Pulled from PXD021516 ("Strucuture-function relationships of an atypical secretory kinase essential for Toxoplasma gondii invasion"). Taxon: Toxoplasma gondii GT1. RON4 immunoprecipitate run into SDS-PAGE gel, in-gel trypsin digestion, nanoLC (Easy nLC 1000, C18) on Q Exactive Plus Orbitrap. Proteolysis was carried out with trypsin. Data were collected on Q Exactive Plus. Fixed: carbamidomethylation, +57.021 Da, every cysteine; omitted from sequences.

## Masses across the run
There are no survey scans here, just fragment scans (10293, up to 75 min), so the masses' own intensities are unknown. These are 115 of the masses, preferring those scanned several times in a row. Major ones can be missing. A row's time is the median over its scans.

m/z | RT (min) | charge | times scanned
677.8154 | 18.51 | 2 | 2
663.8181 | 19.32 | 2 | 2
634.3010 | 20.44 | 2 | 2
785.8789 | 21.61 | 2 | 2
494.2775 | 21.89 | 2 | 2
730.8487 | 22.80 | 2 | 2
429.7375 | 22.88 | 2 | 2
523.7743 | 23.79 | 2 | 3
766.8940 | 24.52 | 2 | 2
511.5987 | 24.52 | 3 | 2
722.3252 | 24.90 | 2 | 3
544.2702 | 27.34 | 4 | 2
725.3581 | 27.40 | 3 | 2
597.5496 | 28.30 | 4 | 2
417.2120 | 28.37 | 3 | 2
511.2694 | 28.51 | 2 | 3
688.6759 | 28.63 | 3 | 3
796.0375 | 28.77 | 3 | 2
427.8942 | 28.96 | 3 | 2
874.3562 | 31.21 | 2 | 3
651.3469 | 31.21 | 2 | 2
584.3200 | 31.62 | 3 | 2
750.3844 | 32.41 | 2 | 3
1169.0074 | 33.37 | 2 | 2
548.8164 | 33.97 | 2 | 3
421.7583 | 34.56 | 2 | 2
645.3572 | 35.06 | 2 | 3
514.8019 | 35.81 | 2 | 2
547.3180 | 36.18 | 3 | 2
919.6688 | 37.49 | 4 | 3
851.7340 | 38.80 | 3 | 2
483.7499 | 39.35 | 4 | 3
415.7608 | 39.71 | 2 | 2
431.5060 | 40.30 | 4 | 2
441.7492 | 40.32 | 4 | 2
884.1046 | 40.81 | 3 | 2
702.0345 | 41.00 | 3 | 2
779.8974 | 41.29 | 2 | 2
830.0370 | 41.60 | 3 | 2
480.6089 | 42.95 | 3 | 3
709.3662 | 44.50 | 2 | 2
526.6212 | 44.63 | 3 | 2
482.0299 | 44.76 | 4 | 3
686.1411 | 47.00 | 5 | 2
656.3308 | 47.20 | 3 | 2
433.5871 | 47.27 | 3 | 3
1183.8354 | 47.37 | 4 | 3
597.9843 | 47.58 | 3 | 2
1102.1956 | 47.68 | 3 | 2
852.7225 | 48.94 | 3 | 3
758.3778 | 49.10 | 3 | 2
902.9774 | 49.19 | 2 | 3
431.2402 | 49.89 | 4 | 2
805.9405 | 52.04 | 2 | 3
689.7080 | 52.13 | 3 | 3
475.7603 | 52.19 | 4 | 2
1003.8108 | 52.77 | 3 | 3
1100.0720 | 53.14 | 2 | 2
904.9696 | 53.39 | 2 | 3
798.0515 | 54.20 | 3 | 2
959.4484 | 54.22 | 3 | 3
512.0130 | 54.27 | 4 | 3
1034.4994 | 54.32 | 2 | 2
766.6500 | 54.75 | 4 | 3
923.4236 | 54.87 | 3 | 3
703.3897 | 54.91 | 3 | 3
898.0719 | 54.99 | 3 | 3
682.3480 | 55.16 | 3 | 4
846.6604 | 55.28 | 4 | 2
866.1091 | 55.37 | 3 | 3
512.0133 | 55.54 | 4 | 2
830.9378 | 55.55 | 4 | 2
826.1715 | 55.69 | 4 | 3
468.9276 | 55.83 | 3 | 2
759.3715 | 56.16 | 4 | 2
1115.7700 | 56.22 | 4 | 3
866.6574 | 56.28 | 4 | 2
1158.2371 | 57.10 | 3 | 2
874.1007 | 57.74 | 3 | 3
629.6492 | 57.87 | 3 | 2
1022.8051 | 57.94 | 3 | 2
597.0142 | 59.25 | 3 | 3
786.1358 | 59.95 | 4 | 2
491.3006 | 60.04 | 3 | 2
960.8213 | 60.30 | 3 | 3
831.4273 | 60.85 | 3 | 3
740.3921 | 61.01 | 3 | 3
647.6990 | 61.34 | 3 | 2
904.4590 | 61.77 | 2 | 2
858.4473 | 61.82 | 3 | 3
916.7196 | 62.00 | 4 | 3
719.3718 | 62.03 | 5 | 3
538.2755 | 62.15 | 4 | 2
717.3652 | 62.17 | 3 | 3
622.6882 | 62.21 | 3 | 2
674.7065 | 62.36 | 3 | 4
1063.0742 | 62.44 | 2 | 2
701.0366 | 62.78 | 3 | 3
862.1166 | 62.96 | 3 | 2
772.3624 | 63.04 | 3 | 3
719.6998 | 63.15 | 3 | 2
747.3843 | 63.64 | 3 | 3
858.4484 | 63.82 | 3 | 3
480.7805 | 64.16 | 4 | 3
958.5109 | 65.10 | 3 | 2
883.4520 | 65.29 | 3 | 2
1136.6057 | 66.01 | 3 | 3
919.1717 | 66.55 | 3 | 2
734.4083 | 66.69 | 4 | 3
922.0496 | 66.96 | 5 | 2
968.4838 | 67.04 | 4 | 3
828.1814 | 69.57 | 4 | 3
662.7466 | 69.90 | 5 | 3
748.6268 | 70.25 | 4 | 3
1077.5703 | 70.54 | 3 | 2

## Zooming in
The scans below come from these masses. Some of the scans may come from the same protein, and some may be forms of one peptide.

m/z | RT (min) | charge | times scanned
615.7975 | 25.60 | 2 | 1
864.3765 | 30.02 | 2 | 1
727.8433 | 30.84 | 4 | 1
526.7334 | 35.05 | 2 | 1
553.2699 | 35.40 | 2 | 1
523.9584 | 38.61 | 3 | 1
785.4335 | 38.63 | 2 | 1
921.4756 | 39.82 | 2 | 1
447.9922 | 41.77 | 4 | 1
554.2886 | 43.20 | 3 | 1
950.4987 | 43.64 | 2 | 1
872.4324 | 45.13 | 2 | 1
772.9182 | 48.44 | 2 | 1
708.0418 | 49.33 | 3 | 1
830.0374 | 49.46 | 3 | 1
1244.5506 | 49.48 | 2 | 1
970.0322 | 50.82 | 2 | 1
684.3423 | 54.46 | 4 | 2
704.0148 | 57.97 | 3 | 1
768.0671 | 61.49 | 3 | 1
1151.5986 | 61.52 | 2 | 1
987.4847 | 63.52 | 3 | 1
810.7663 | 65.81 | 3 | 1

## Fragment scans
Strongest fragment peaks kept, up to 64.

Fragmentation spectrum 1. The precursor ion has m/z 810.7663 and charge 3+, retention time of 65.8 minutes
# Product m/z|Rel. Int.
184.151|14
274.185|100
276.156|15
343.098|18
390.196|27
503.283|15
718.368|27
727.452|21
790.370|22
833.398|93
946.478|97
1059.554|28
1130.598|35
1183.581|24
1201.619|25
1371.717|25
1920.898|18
Proposed peptide: KLMQLLEEDTVAILDSQLNEK - near certain
Protein: Nucleoside-triphosphatase 1 (NTP3, Q27893)
Fragment assignments:
276.156 y2
390.196 y3
503.283 y4
718.368 y6
727.452 b6
833.398 y7
946.478 y8
1059.554 y9
1130.598 y10
1183.581 b10-H2O
1201.619 b10
1371.717 b12

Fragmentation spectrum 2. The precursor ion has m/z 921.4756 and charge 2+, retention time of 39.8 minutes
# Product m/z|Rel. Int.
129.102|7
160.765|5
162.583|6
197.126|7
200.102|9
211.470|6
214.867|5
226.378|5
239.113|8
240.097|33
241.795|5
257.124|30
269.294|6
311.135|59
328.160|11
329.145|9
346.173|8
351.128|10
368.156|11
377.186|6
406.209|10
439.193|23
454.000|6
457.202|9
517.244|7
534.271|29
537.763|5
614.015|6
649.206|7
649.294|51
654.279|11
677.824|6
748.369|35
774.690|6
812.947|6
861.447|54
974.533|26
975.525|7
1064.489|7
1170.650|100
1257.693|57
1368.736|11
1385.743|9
Proposed peptide: EAQQQSPVILVDQQMK - near certain
Protein: NADH:ubiquinone reductase (non-electrogenic) (TGGT1_209150, S7VS32)
Fragment assignments:
129.102 y1-H2O
197.126 internal PV
200.102 internal AQ
257.124 internal QQ
311.135 b3-H2O
328.160 internal AQQ
329.145 b3
406.209 y3
439.193 b4-H2O
457.202 b4
517.244 y4-NH3
534.271 y4
649.294 y5
654.279 b6-H2O
748.369 y6
861.447 y7
974.533 y8
1170.650 y10
1257.693 y11
1368.736 y12-NH3
1385.743 y12

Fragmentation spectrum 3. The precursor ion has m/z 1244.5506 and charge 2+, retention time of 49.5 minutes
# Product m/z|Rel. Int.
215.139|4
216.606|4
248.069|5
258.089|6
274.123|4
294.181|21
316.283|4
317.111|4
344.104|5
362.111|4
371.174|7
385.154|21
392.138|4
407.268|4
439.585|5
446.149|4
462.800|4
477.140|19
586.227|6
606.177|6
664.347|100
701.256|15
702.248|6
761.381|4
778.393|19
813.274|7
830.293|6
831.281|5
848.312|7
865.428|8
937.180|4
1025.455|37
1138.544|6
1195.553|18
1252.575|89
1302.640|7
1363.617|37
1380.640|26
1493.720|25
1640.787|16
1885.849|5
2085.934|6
Proposed peptide: ELCSNDEFLQGGICSNPCLFK - near certain
Protein: Nucleoside-triphosphatase 1 (NTP3, Q27893) (or a close relative)
Fragment assignments:
215.139 a2
248.069 internal CS
258.089 internal PC
274.123 internal LC
294.181 y2
317.111 internal SND
344.104 internal CSN-H2O
362.111 internal CSN
371.174 internal PCL
385.154 b3-H2O
407.268 y3
446.149 internal SNDE
477.140 internal CSND
586.227 b5-H2O
664.347 y5
701.256 b6-H2O
702.248 b6-NH3
778.393 y6
830.293 b7-H2O
831.281 b7-NH3
848.312 b7
865.428 y7
1025.455 y8
1138.544 y9
1195.553 y10
1252.575 y11
1363.617 y12-NH3
1380.640 y12
1493.720 y13
1640.787 y14
2085.934 y18

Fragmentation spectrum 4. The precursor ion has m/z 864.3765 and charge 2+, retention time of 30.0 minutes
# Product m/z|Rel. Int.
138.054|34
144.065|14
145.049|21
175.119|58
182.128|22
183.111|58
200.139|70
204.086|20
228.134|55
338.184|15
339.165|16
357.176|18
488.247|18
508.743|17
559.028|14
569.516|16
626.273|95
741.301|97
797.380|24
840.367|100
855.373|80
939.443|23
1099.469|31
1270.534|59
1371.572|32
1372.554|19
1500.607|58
Proposed peptide: QVETGNCVVDCGAYR - near certain
Protein: protein-serine/threonine phosphatase (TGGT1_310760, S7W916)
Fragment assignments:
175.119 y1
200.139 a2
228.134 b2
338.184 y2
339.165 b3-H2O
357.176 b3
626.273 y5
741.301 y6
840.367 y7
855.373 precursor-H2O²⁺
939.443 y8
1099.469 y9
1270.534 y11
1371.572 y12
1372.554 b13-H2O
1500.607 y13

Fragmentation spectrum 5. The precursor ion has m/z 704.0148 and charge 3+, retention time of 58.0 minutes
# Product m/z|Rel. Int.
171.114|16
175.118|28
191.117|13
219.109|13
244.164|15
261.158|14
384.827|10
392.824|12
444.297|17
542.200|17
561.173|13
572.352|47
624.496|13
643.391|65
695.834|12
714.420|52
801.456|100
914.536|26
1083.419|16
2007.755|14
Proposed peptide: AASVFFSEPDGAEASALAGVGR picked at isotope +1 - long shot
Fragment assignments:
175.118 y1
572.352 y6
643.391 y7
801.456 y9

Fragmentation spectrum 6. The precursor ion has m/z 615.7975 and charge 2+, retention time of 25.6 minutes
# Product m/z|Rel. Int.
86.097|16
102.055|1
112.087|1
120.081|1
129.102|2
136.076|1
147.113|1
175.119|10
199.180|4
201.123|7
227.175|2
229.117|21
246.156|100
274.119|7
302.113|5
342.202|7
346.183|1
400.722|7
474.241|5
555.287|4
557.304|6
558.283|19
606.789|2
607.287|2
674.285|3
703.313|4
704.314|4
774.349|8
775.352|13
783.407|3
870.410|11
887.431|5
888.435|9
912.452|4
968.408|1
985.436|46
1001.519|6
Proposed peptide: DWESRPVDAR - near certain
Protein: Nucleoside-triphosphatase 1 (NTP3, Q27893) (or a close relative)
Fragment assignments:
102.055 Imm-E
112.087 Imm-R-NH3
175.119 y1
246.156 y2
274.119 a2
302.113 b2
400.722 y7²⁺
557.304 y5
558.283 y9²⁺
606.789 precursor-H2O²⁺
607.287 precursor-NH3²⁺
674.285 b5
783.407 y7-NH3
870.410 b7
912.452 y8-NH3
968.408 b8-NH3
985.436 b8

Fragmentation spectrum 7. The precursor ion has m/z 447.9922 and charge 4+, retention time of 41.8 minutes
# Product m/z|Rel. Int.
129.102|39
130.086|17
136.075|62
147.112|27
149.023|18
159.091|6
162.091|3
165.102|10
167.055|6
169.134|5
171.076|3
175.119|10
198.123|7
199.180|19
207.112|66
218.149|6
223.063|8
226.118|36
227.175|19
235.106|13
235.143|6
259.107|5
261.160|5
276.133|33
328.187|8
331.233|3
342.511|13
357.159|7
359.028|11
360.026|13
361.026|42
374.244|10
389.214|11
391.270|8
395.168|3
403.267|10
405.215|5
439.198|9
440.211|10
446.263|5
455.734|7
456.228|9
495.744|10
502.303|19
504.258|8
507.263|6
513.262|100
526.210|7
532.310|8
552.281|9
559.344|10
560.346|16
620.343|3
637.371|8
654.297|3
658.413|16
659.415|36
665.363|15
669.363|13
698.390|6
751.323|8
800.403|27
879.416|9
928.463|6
Proposed peptide: LLFQYVPQMHEGAKK - near certain
Protein: Nucleoside-triphosphatase 1 (NTP3, Q27893) (or a close relative)
Fragment assignments:
129.102 y1-H2O
130.086 y1-NH3
136.075 Imm-Y
147.112 y1
198.123 internal PQ-CO
199.180 a2
226.118 internal PQ
227.175 b2
261.160 internal LF
276.133 internal FQ
342.511 y9³⁺
357.159 internal PQM
374.244 b3
395.168 internal HEGA
403.267 y4
439.198 internal FQY
455.734 y8-H2O²⁺
456.228 y8-NH3²⁺
502.303 b4
504.258 y9-H2O²⁺
513.262 y9²⁺
526.210 internal QMHE
532.310 y5
552.281 internal LFQY
637.371 a5
665.363 b5
669.363 y6
800.403 y7
928.463 y8
Probable co-eluting peptide: SFVLDIAK (2+, m/z 446.76): y2 218.149, b2 235.106, y3 331.233, y4 446.263, y5 559.344, y6 658.413

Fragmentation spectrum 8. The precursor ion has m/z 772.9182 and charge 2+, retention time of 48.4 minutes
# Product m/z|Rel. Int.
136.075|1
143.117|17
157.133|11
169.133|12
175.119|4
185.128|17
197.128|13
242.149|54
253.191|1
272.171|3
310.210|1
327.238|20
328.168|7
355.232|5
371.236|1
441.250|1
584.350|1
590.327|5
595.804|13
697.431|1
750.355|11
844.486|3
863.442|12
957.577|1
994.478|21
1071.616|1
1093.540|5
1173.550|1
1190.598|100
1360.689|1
Proposed peptide: ALGIPVMLCSTAGVR - near certain
Protein: Nucleoside-triphosphatase 1 (NTP3, Q27893) (or a close relative)
Fragment assignments:
157.133 a2
169.133 internal PV-CO
175.119 y1
185.128 b2
197.128 internal PV
242.149 b3
310.210 internal IPV
327.238 a4
328.168 internal PVM
355.232 b4
441.250 internal IPVM
590.327 y6
595.804 y11²⁺
750.355 y7
863.442 y8
994.478 y9
1093.540 y10
1190.598 y11

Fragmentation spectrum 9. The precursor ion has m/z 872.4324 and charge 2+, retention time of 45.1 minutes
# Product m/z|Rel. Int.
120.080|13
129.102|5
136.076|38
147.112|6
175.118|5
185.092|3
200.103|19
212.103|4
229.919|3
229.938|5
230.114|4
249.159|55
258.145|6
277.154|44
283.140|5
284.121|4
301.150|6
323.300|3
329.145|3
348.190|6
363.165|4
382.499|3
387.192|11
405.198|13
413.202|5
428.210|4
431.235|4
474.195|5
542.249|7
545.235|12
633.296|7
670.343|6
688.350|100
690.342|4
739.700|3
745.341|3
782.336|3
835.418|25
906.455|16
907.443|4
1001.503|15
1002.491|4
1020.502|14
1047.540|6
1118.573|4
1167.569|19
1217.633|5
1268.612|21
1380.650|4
Proposed peptide: YLAQTFNAFPSVEEK - near certain
Protein: NADH:ubiquinone reductase (non-electrogenic) (TGGT1_209150, S7VS32)
Fragment assignments:
120.080 Imm-F
129.102 y1-H2O
136.076 Imm-Y
147.112 y1
185.092 internal PS
200.103 internal AQ
212.103 internal QT-H2O
230.114 internal QT
249.159 a2
258.145 y2-H2O
277.154 b2
283.140 internal AQT-H2O
301.150 internal AQT
348.190 b3
363.165 internal TFN
405.198 y3
413.202 internal PSVE
670.343 y6-H2O
688.350 y6
835.418 y7
906.455 y8
1002.491 y9-H2O
1020.502 y9
1167.569 y10
1268.612 y11

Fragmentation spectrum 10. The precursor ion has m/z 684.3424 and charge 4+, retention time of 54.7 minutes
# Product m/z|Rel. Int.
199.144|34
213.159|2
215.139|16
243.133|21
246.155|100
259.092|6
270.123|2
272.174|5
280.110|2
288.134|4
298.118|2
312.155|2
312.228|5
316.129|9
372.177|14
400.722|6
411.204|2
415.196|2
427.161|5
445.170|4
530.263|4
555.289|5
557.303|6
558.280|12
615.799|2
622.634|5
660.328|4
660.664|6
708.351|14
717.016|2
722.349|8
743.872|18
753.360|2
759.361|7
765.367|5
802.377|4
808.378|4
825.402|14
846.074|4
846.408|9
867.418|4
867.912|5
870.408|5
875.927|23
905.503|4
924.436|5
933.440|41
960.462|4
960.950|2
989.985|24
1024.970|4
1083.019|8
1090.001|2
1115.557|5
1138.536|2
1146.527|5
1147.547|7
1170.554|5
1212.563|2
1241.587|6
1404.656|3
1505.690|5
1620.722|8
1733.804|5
Against scan 6, this peptide measures about 1503.76 Da heavier. Shared peaks include that scan's y2, y5, y7²⁺ and y9²⁺.
Proposed peptide: VVLEEWLDTYAGKDWESRPVDAR - near certain
Protein: Nucleoside-triphosphatase 1 (NTP3, Q27893) (or a close relative)
Fragment assignments:
199.144 b2
213.159 internal VL
215.139 internal LE-CO
243.133 internal LE
246.155 y2
259.092 internal EE
288.134 internal EW-CO
298.118 internal EW-H2O
312.155 internal PVD
312.228 b3
316.129 internal EW
372.177 internal LEE
400.722 y7²⁺
415.196 internal WLD
427.161 internal EEW-H2O
445.170 internal EEW
557.303 y5
558.280 y9²⁺
615.799 y10²⁺
622.634 y16³⁺
660.328 y17³⁺
660.664 y17³⁺ 13C
708.351 y12²⁺
722.349 y18³⁺
743.872 y13²⁺
765.367 y19³⁺
808.378 y20³⁺
825.402 y14²⁺
846.074 y21³⁺
846.408 y21³⁺ 13C
867.418 y15-NH3²⁺
875.927 y15²⁺
924.436 y16-H2O²⁺
933.440 y16²⁺
989.985 y17²⁺
1083.019 y18²⁺
1115.557 y9
1138.536 y19-H2O²⁺
1147.547 y19²⁺
1212.563 y10-H2O
1733.804 y15-NH3

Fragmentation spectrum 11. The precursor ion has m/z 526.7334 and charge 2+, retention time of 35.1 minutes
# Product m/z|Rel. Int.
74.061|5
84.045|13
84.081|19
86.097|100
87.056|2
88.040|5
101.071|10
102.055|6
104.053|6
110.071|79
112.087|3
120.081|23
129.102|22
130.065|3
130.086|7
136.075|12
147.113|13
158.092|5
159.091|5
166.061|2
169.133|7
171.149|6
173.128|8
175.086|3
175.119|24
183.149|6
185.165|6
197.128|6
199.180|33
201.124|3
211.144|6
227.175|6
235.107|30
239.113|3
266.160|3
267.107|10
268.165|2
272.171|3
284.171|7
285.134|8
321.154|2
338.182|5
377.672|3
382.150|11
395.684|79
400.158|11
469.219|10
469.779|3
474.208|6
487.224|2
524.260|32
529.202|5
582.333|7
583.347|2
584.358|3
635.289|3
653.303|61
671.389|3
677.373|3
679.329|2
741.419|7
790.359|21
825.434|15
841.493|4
Proposed peptide: DFHEWYR - near certain
Protein: Nucleoside-triphosphatase 1 (NTP3, Q27893) (or a close relative)
Fragment assignments:
84.045 Imm-E-H2O
88.040 a1
102.055 Imm-E
110.071 Imm-H
112.087 Imm-R-NH3
120.081 Imm-F
136.075 Imm-Y
158.092 y1-NH3
159.091 Imm-W
175.119 y1
235.107 a2
239.113 internal HE-CO
267.107 internal HE
285.134 internal FH
321.154 y2-NH3
338.182 y2
382.150 b3-H2O
395.684 y5²⁺
400.158 b3
469.219 y6²⁺
524.260 y3
529.202 b4
635.289 y4-H2O
653.303 y4
790.359 y5

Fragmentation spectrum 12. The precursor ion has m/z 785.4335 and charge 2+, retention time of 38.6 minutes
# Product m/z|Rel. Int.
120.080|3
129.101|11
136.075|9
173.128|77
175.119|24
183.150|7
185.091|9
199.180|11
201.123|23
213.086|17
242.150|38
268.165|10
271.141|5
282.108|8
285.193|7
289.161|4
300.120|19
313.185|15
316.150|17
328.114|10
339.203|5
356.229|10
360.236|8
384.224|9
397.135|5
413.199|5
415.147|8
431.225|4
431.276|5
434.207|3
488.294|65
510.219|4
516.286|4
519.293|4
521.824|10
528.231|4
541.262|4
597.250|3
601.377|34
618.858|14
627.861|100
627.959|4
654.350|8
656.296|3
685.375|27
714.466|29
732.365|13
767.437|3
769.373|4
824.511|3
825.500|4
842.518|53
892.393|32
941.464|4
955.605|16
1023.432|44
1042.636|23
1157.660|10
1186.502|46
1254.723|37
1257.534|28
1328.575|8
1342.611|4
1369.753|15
Proposed peptide: SIDPDSIQLIGAGKR - near certain
Protein: Nucleoside-triphosphatase 1 (NTP3, Q27893)
Fragment assignments:
173.128 a2
175.119 y1
185.091 internal DP-CO
201.123 b2
213.086 internal DP
242.150 internal IQ
282.108 internal PDS-H2O
300.120 internal PDS
316.150 b3
328.114 internal DPD
360.236 y3
413.199 b4
415.147 internal DPDS
431.276 y4
488.294 y5
510.219 b5-H2O
521.824 y10²⁺
528.231 b5
541.262 internal PDSIQ
597.250 b6-H2O
601.377 y6
618.858 y12-H2O²⁺
627.861 y12²⁺
654.350 internal PDSIQL
685.375 y13²⁺
714.466 y7
825.500 y8-NH3
842.518 y8
955.605 y9
1042.636 y10
1157.660 y11
1254.723 y12
1369.753 y13

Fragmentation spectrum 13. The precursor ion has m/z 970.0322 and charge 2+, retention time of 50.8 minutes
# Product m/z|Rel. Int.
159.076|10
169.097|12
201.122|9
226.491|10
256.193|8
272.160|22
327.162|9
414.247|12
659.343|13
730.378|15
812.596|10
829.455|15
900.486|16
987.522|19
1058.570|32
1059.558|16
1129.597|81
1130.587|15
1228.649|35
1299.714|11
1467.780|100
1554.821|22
Proposed peptide: TGLLSPAAVAASAVASASPAAR - near certain
Protein: NADH:ubiquinone reductase (non-electrogenic) (TGGT1_209150, S7VS32)
Fragment assignments:
159.076 b2
169.097 internal PA
201.122 internal LS
272.160 b3
414.247 y4
659.343 y7
730.378 y8
829.455 y9
900.486 y10
987.522 y11
1058.570 y12
1129.597 y13
1228.649 y14
1299.714 y15
1467.780 y17
1554.821 y18

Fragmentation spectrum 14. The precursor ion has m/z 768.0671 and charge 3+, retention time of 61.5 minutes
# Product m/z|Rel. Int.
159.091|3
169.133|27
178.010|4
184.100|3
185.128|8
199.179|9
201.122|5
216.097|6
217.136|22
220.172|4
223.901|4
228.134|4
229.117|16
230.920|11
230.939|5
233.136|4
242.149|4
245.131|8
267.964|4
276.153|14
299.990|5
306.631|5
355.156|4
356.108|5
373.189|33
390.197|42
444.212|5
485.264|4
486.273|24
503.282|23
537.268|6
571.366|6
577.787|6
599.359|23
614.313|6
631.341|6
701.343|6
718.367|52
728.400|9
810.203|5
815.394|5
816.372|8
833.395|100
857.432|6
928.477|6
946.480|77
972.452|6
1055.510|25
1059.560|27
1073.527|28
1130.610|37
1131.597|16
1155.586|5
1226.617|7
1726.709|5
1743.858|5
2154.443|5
Against scan 1, this peptide measures about 128.10 Da lighter. Shared peaks include scan 1's y2, y3, y4, y6, y7, y8, y9 and y10. Moved by the same mass: that scan's b6 to 599.359 (b5 here), b10 to 1073.527 (b9 here).
Proposed peptide: LMQLLEEDTVAILDSQLNEK - near certain
Protein: Nucleoside-triphosphatase 1 (NTP3, Q27893)
Fragment assignments:
185.128 internal AI
201.122 internal TV
216.097 internal SQ
217.136 a2
228.134 internal LN
229.117 internal LD
242.149 internal QL
245.131 b2
276.153 y2
373.189 b3
390.197 y3
485.264 y4-H2O
486.273 b4
503.282 y4
599.359 b5
614.313 y5-NH3
631.341 y5
701.343 y6-NH3
718.367 y6
728.400 b6
815.394 y7-H2O
816.372 y7-NH3
833.395 y7
857.432 b7
928.477 y8-H2O
946.480 y8
972.452 b8
1055.510 b9-H2O
1059.560 y9
1073.527 b9
1130.610 y10
1226.617 b11-NH3

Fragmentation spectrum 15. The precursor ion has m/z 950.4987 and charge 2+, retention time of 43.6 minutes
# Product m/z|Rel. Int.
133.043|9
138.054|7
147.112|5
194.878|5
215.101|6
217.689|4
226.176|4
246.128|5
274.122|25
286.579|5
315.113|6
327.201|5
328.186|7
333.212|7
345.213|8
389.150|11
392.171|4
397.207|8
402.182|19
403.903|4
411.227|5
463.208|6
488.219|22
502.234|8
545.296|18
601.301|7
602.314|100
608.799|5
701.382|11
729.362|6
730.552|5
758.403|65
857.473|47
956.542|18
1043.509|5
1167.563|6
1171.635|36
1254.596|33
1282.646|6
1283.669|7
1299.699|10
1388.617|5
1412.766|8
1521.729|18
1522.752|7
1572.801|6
Proposed peptide: VDLCLQSQVVGVGPDSVK - near certain
Protein: NADH:ubiquinone reductase (non-electrogenic) (TGGT1_209150, S7VS32)
Fragment assignments:
133.043 Imm-C(cam)
147.112 y1
215.101 b2
246.128 internal LC-CO
274.122 internal LC
327.201 internal QVV
328.186 b3
333.212 y3
389.150 internal DLC
402.182 internal CLQ
488.219 b4
502.234 internal DLCL
545.296 y5
601.301 b5
602.314 y6
701.382 y7
729.362 b6
758.403 y8
857.473 y9
956.542 y10
1043.509 b9
1171.635 y12
1282.646 y13-NH3
1299.699 y13
1412.766 y14
1572.801 y15

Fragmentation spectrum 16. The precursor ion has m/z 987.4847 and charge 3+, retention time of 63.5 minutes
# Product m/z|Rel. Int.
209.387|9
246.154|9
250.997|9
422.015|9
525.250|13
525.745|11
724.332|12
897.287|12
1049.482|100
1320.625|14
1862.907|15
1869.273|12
Proposed peptide: DYFTFTPLLPSVCVGTLPASACMTGVR - toss-up
Protein: NADH:ubiquinone reductase (non-electrogenic) (TGGT1_209150, S7VS32), if the peptide is right
Fragment assignments:
525.250 y10²⁺
1049.482 y10
1320.625 y13
1862.907 y18

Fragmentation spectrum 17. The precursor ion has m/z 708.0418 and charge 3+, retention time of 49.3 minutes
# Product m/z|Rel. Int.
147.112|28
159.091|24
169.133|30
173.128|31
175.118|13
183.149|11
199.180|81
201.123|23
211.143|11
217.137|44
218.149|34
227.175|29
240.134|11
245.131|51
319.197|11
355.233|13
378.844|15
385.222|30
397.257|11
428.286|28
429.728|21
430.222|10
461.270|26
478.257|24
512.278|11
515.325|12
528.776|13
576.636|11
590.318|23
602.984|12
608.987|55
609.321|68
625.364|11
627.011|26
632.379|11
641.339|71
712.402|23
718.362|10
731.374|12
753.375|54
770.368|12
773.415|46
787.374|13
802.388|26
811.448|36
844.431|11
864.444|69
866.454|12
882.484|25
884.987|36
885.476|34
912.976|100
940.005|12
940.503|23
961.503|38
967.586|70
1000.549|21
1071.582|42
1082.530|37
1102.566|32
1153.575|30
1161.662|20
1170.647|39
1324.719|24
Proposed peptide: LSPPPLVQHADTLYEAATAK - near certain
Protein: NADH:ubiquinone reductase (non-electrogenic) (TGGT1_209150, S7VS32)
Fragment assignments:
147.112 y1
173.128 a2
201.123 b2
218.149 y2
319.197 y3
461.270 y5
512.278 b10-NH3²⁺
590.318 y6
608.987 y17³⁺
609.321 y17³⁺ 13C
632.379 internal PPPLVQ
641.339 y18³⁺
753.375 y7
864.444 y16²⁺
866.454 y8
912.976 y17²⁺
961.503 y18²⁺
1082.530 y10
1153.575 y11
Probable co-eluting peptide: QKEQFSDGVGYAWIDHLK (3+, m/z 707.69): y3 397.257, y5 625.364, y6 811.448, y7 882.484, y9 1102.566

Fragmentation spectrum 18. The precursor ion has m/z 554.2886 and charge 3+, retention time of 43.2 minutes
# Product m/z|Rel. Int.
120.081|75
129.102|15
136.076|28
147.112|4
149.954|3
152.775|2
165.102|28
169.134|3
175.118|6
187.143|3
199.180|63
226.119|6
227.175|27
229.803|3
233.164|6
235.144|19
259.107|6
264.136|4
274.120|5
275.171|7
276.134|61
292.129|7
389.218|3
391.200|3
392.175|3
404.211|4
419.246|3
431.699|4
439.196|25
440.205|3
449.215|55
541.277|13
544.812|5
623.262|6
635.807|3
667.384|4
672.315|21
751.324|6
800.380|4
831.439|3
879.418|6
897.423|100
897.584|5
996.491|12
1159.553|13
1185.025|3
Against scan 7, the neutral mass is about 128.10 Da lighter. The peaks in common include scan 7's b2 and y1. Moved by the same mass: scan 7's y4 to 275.171 (y3 here), y5 to 404.211 (y4 here), y6 to 541.277 (y5 here), y7 to 672.315 (y6 here), y8 to 800.380 (y7 here).
Proposed peptide: LLFQYVPQMHEGAK - near certain
Protein: Nucleoside-triphosphatase 1 (NTP3, Q27893) (or a close relative)
Fragment assignments:
120.081 Imm-F
129.102 y1-H2O
136.076 Imm-Y
147.112 y1
199.180 a2
226.119 internal PQ
227.175 b2
264.136 internal QY-CO
275.171 y3
276.134 internal FQ
292.129 internal QY
389.218 internal LFQ
391.200 internal QYV
392.175 y7-NH3²⁺
404.211 y4
439.196 internal FQY
440.205 y8-H2O²⁺
449.215 y8²⁺
541.277 y5
623.262 internal PQMHE
672.315 y6
800.380 y7
879.418 y8-H2O
897.423 y8
996.491 y9
1159.553 y10

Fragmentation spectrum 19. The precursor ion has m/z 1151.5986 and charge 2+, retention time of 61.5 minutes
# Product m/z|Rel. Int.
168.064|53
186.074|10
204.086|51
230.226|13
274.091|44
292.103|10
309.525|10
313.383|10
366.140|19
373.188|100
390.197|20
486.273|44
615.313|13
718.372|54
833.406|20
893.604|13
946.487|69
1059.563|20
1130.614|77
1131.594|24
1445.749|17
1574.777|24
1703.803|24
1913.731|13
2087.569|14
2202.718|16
The same neutral mass as scan 14, at another charge and at about the same time. Shared peaks include that scan's b3, b4, y3, y6, y7, y8, y9 and y10.
Proposed peptide: LMQLLEEDTVAILDSQLNEK - near certain
Protein: Nucleoside-triphosphatase 1 (NTP3, Q27893)
Fragment assignments:
373.188 b3
390.197 y3
486.273 b4
718.372 y6
833.406 y7
946.487 y8
1059.563 y9
1130.614 y10
1445.749 y13
1574.777 y14
1703.803 y15

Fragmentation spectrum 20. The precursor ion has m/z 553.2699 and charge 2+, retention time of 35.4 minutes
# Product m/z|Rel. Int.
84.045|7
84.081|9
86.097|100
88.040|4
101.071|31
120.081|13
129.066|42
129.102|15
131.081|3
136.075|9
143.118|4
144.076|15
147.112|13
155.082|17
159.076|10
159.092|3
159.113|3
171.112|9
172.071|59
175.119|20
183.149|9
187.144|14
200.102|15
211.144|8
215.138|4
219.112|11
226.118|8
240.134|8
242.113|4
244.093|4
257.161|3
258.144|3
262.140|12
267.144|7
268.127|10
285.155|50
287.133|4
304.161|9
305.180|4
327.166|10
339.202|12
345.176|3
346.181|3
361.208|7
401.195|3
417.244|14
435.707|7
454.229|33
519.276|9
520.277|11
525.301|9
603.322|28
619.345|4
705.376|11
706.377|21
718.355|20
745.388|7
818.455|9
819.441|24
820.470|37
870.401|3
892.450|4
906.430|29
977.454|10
Proposed peptide: GAASTDWLER - near certain
Protein: NADH:ubiquinone reductase (non-electrogenic) (TGGT1_209150, S7VS32)
Fragment assignments:
84.045 Imm-E-H2O
86.097 Imm-L/I
88.040 Imm-D
101.071 a2
129.066 b2
159.092 Imm-W
175.119 y1
200.102 b3
287.133 b4
304.161 y2
401.195 y6-H2O²⁺
417.244 y3
603.322 y4
718.355 y5
906.430 y7
977.454 y8
Probable co-eluting peptide: NGILSVSAVDK (2+, m/z 551.81): y1 147.112, b2 172.071, y2 262.140, b3 285.155, y3 361.208, y5 519.276, y7 705.376, y8 818.455

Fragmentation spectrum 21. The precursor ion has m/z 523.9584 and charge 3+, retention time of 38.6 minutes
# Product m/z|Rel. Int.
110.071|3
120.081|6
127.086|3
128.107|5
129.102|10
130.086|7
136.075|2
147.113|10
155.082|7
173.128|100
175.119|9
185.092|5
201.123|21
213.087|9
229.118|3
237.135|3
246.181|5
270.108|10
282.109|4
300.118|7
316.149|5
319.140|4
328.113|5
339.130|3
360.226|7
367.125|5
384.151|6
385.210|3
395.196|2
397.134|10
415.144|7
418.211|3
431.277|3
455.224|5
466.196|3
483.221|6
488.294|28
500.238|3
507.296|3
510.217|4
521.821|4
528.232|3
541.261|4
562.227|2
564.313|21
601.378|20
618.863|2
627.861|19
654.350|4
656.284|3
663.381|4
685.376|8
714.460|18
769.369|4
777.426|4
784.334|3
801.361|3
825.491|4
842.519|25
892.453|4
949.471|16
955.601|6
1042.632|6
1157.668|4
Same neutral mass as scan 12, at another charge and at about the same time. The peaks in common include scan 12's y7, y8, y9, y10, y10²⁺, y11, y12²⁺ and y13²⁺.
Proposed peptide: SIDPDSIQLIGAGKR - near certain
Protein: Nucleoside-triphosphatase 1 (NTP3, Q27893)
Fragment assignments:
173.128 a2
175.119 y1
185.092 internal DP-CO
201.123 b2
213.087 internal DP
229.118 internal ID
282.109 internal PDS-H2O
300.118 internal PDS
316.149 b3
328.113 internal DPD
395.196 b4-H2O
415.144 internal DPDS
431.277 y4
488.294 y5
500.238 a5
510.217 b5-H2O
521.821 y10²⁺
528.232 b5
541.261 internal PDSIQ
601.378 y6
618.863 y12-H2O²⁺
627.861 y12²⁺
685.376 y13²⁺
714.460 y7
825.491 y8-NH3
842.519 y8
955.601 y9
1042.632 y10
1157.668 y11

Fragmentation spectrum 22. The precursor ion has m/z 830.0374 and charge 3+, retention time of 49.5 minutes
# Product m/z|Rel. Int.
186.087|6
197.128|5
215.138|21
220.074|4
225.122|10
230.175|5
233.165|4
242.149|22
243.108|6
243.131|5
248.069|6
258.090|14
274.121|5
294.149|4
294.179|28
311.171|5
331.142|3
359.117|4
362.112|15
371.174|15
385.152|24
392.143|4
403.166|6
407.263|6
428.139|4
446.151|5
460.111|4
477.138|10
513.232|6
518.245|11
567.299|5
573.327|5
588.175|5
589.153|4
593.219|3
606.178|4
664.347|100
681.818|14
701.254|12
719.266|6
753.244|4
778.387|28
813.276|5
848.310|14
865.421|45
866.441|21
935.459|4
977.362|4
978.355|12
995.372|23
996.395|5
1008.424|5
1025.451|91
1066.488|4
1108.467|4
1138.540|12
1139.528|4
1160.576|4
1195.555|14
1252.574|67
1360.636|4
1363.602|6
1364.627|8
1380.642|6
The same neutral mass as scan 3, at another charge and at about the same time. The peaks in common include scan 3's y5, y6, y7, y8, y9, y10, y11 and y12.
Proposed peptide: ELCSNDEFLQGGICSNPCLFK - near certain
Protein: Nucleoside-triphosphatase 1 (NTP3, Q27893) (or a close relative)
Fragment assignments:
186.087 internal QG
215.138 a2
220.074 internal CS-CO
225.122 b2-H2O
242.149 internal LQ
243.108 internal QGG
243.131 b2
248.069 internal CS
258.090 internal PC
274.121 internal LC
294.179 y2
331.142 internal GIC
359.117 internal NDE
362.112 internal CSN
371.174 internal PCL
385.152 b3-H2O
392.143 internal DEF
403.166 b3
407.263 y3
446.151 internal SNDE
477.138 internal CSND
513.232 y8²⁺
518.245 internal PCLF
567.299 y4
664.347 y5
681.818 y12-H2O²⁺
701.254 b6-H2O
719.266 b6
778.387 y6
848.310 b7
865.421 y7
977.362 b8-H2O
978.355 b8-NH3
995.372 b8
1008.424 y8-NH3
1025.451 y8
1108.467 b9
1138.540 y9
1195.555 y10
1252.574 y11
1363.602 y12-NH3
1380.642 y12

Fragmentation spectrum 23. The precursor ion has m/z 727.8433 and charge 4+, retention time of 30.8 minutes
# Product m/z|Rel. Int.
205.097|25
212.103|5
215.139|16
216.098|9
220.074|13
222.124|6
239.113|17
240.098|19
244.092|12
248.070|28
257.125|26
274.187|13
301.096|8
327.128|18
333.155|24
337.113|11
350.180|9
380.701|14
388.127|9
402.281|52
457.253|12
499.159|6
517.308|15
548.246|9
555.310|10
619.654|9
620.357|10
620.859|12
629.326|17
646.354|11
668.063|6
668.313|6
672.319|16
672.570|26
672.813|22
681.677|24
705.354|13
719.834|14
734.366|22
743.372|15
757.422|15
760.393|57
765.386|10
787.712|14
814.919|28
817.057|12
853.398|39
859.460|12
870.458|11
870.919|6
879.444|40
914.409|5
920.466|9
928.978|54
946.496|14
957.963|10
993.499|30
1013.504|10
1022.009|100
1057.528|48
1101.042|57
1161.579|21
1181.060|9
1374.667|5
Proposed peptide: GFQQSCSAGEVEVRPDGSASVNEDVRK - near certain
Protein: Nucleoside-triphosphatase 1 (NTP3, Q27893) (or a close relative)
Fragment assignments:
205.097 b2
216.098 internal QS
220.074 internal SC-CO
244.092 internal NE
248.070 internal SC
257.125 internal QQ
333.155 b3
380.701 y6²⁺
402.281 y3
517.308 y4
548.246 b5
619.654 y17³⁺
629.326 y5-NH3
646.354 y5
681.677 y19³⁺
705.354 y20³⁺
734.366 y21³⁺
743.372 y6-NH3
760.393 y6
765.386 y14²⁺
787.712 y22³⁺
814.919 y15²⁺
859.460 y7
879.444 y16²⁺
920.466 y17-NH3²⁺
928.978 y17²⁺
946.496 y8
993.499 y18²⁺
1013.504 y19-NH3²⁺
1022.009 y19²⁺
1057.528 y20²⁺
1101.042 y21²⁺
1161.579 y11
1181.060 y22²⁺

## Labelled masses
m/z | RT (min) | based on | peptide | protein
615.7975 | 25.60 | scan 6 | DWESRPVDAR | NTP3 (or a close relative)
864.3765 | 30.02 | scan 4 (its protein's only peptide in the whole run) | QVETGNCVVDCGAYR | protein-serine/threonine phosphatase (S7W916) (rests on one peptide)
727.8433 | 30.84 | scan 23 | GFQQSCSAGEVEVRPDGSASVNEDVRK | NTP3 (or a close relative)
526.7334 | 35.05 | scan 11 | DFHEWYR | NTP3 (or a close relative)
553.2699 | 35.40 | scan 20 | GAASTDWLER | NADH:ubiquinone reductase (non-electrogenic) (S7VS32)
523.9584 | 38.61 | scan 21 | SIDPDSIQLIGAGKR | NTP3
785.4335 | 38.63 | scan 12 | SIDPDSIQLIGAGKR | NTP3
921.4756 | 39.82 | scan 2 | EAQQQSPVILVDQQMK | NADH:ubiquinone reductase (non-electrogenic) (S7VS32)
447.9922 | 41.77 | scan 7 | LLFQYVPQMHEGAKK | NTP3 (or a close relative)
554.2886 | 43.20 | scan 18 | LLFQYVPQMHEGAK | NTP3 (or a close relative)
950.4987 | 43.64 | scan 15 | VDLCLQSQVVGVGPDSVK | NADH:ubiquinone reductase (non-electrogenic) (S7VS32)
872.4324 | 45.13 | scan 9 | YLAQTFNAFPSVEEK | NADH:ubiquinone reductase (non-electrogenic) (S7VS32)
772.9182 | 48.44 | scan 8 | ALGIPVMLCSTAGVR | NTP3 (or a close relative)
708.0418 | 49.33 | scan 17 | LSPPPLVQHADTLYEAATAK | NADH:ubiquinone reductase (non-electrogenic) (S7VS32)
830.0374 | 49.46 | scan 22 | ELCSNDEFLQGGICSNPCLFK | NTP3 (or a close relative)
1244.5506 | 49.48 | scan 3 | ELCSNDEFLQGGICSNPCLFK | NTP3 (or a close relative)
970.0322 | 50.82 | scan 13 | TGLLSPAAVAASAVASASPAAR | NADH:ubiquinone reductase (non-electrogenic) (S7VS32)
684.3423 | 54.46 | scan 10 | VVLEEWLDTYAGKDWESRPVDAR | NTP3 (or a close relative)
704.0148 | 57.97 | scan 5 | AASVFFSEPDGAEASALAGVGR picked at isotope +1 (only a guess) | -
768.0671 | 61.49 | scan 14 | LMQLLEEDTVAILDSQLNEK | NTP3
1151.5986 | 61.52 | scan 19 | LMQLLEEDTVAILDSQLNEK | NTP3
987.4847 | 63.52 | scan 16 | DYFTFTPLLPSVCVGTLPASACMTGVR (uncertain) | NADH:ubiquinone reductase (non-electrogenic) (S7VS32), if the peptide is right
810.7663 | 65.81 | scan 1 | KLMQLLEEDTVAILDSQLNEK | NTP3

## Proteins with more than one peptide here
- Scans 1, 3, 6, 7, 8, 10, 11, 12, 14, 18, 19, 21, 22 and 23: 11 peptides of Nucleoside-triphosphatase 1 (NTP3, Q27893). These scans cover residues 94-108, 114-171, 178-199 and 339-386 of its 628 residues. 8 of the peptides could also come from a close relative.
- Scans 2, 9, 13, 15, 17 and 20: 6 peptides of NADH:ubiquinone reductase (non-electrogenic) (TGGT1_209150, S7VS32). These scans cover residues 71-92, 334-351, 395-410, 426-455 and 515-529 of its 618 residues. Scan 16 may belong here too.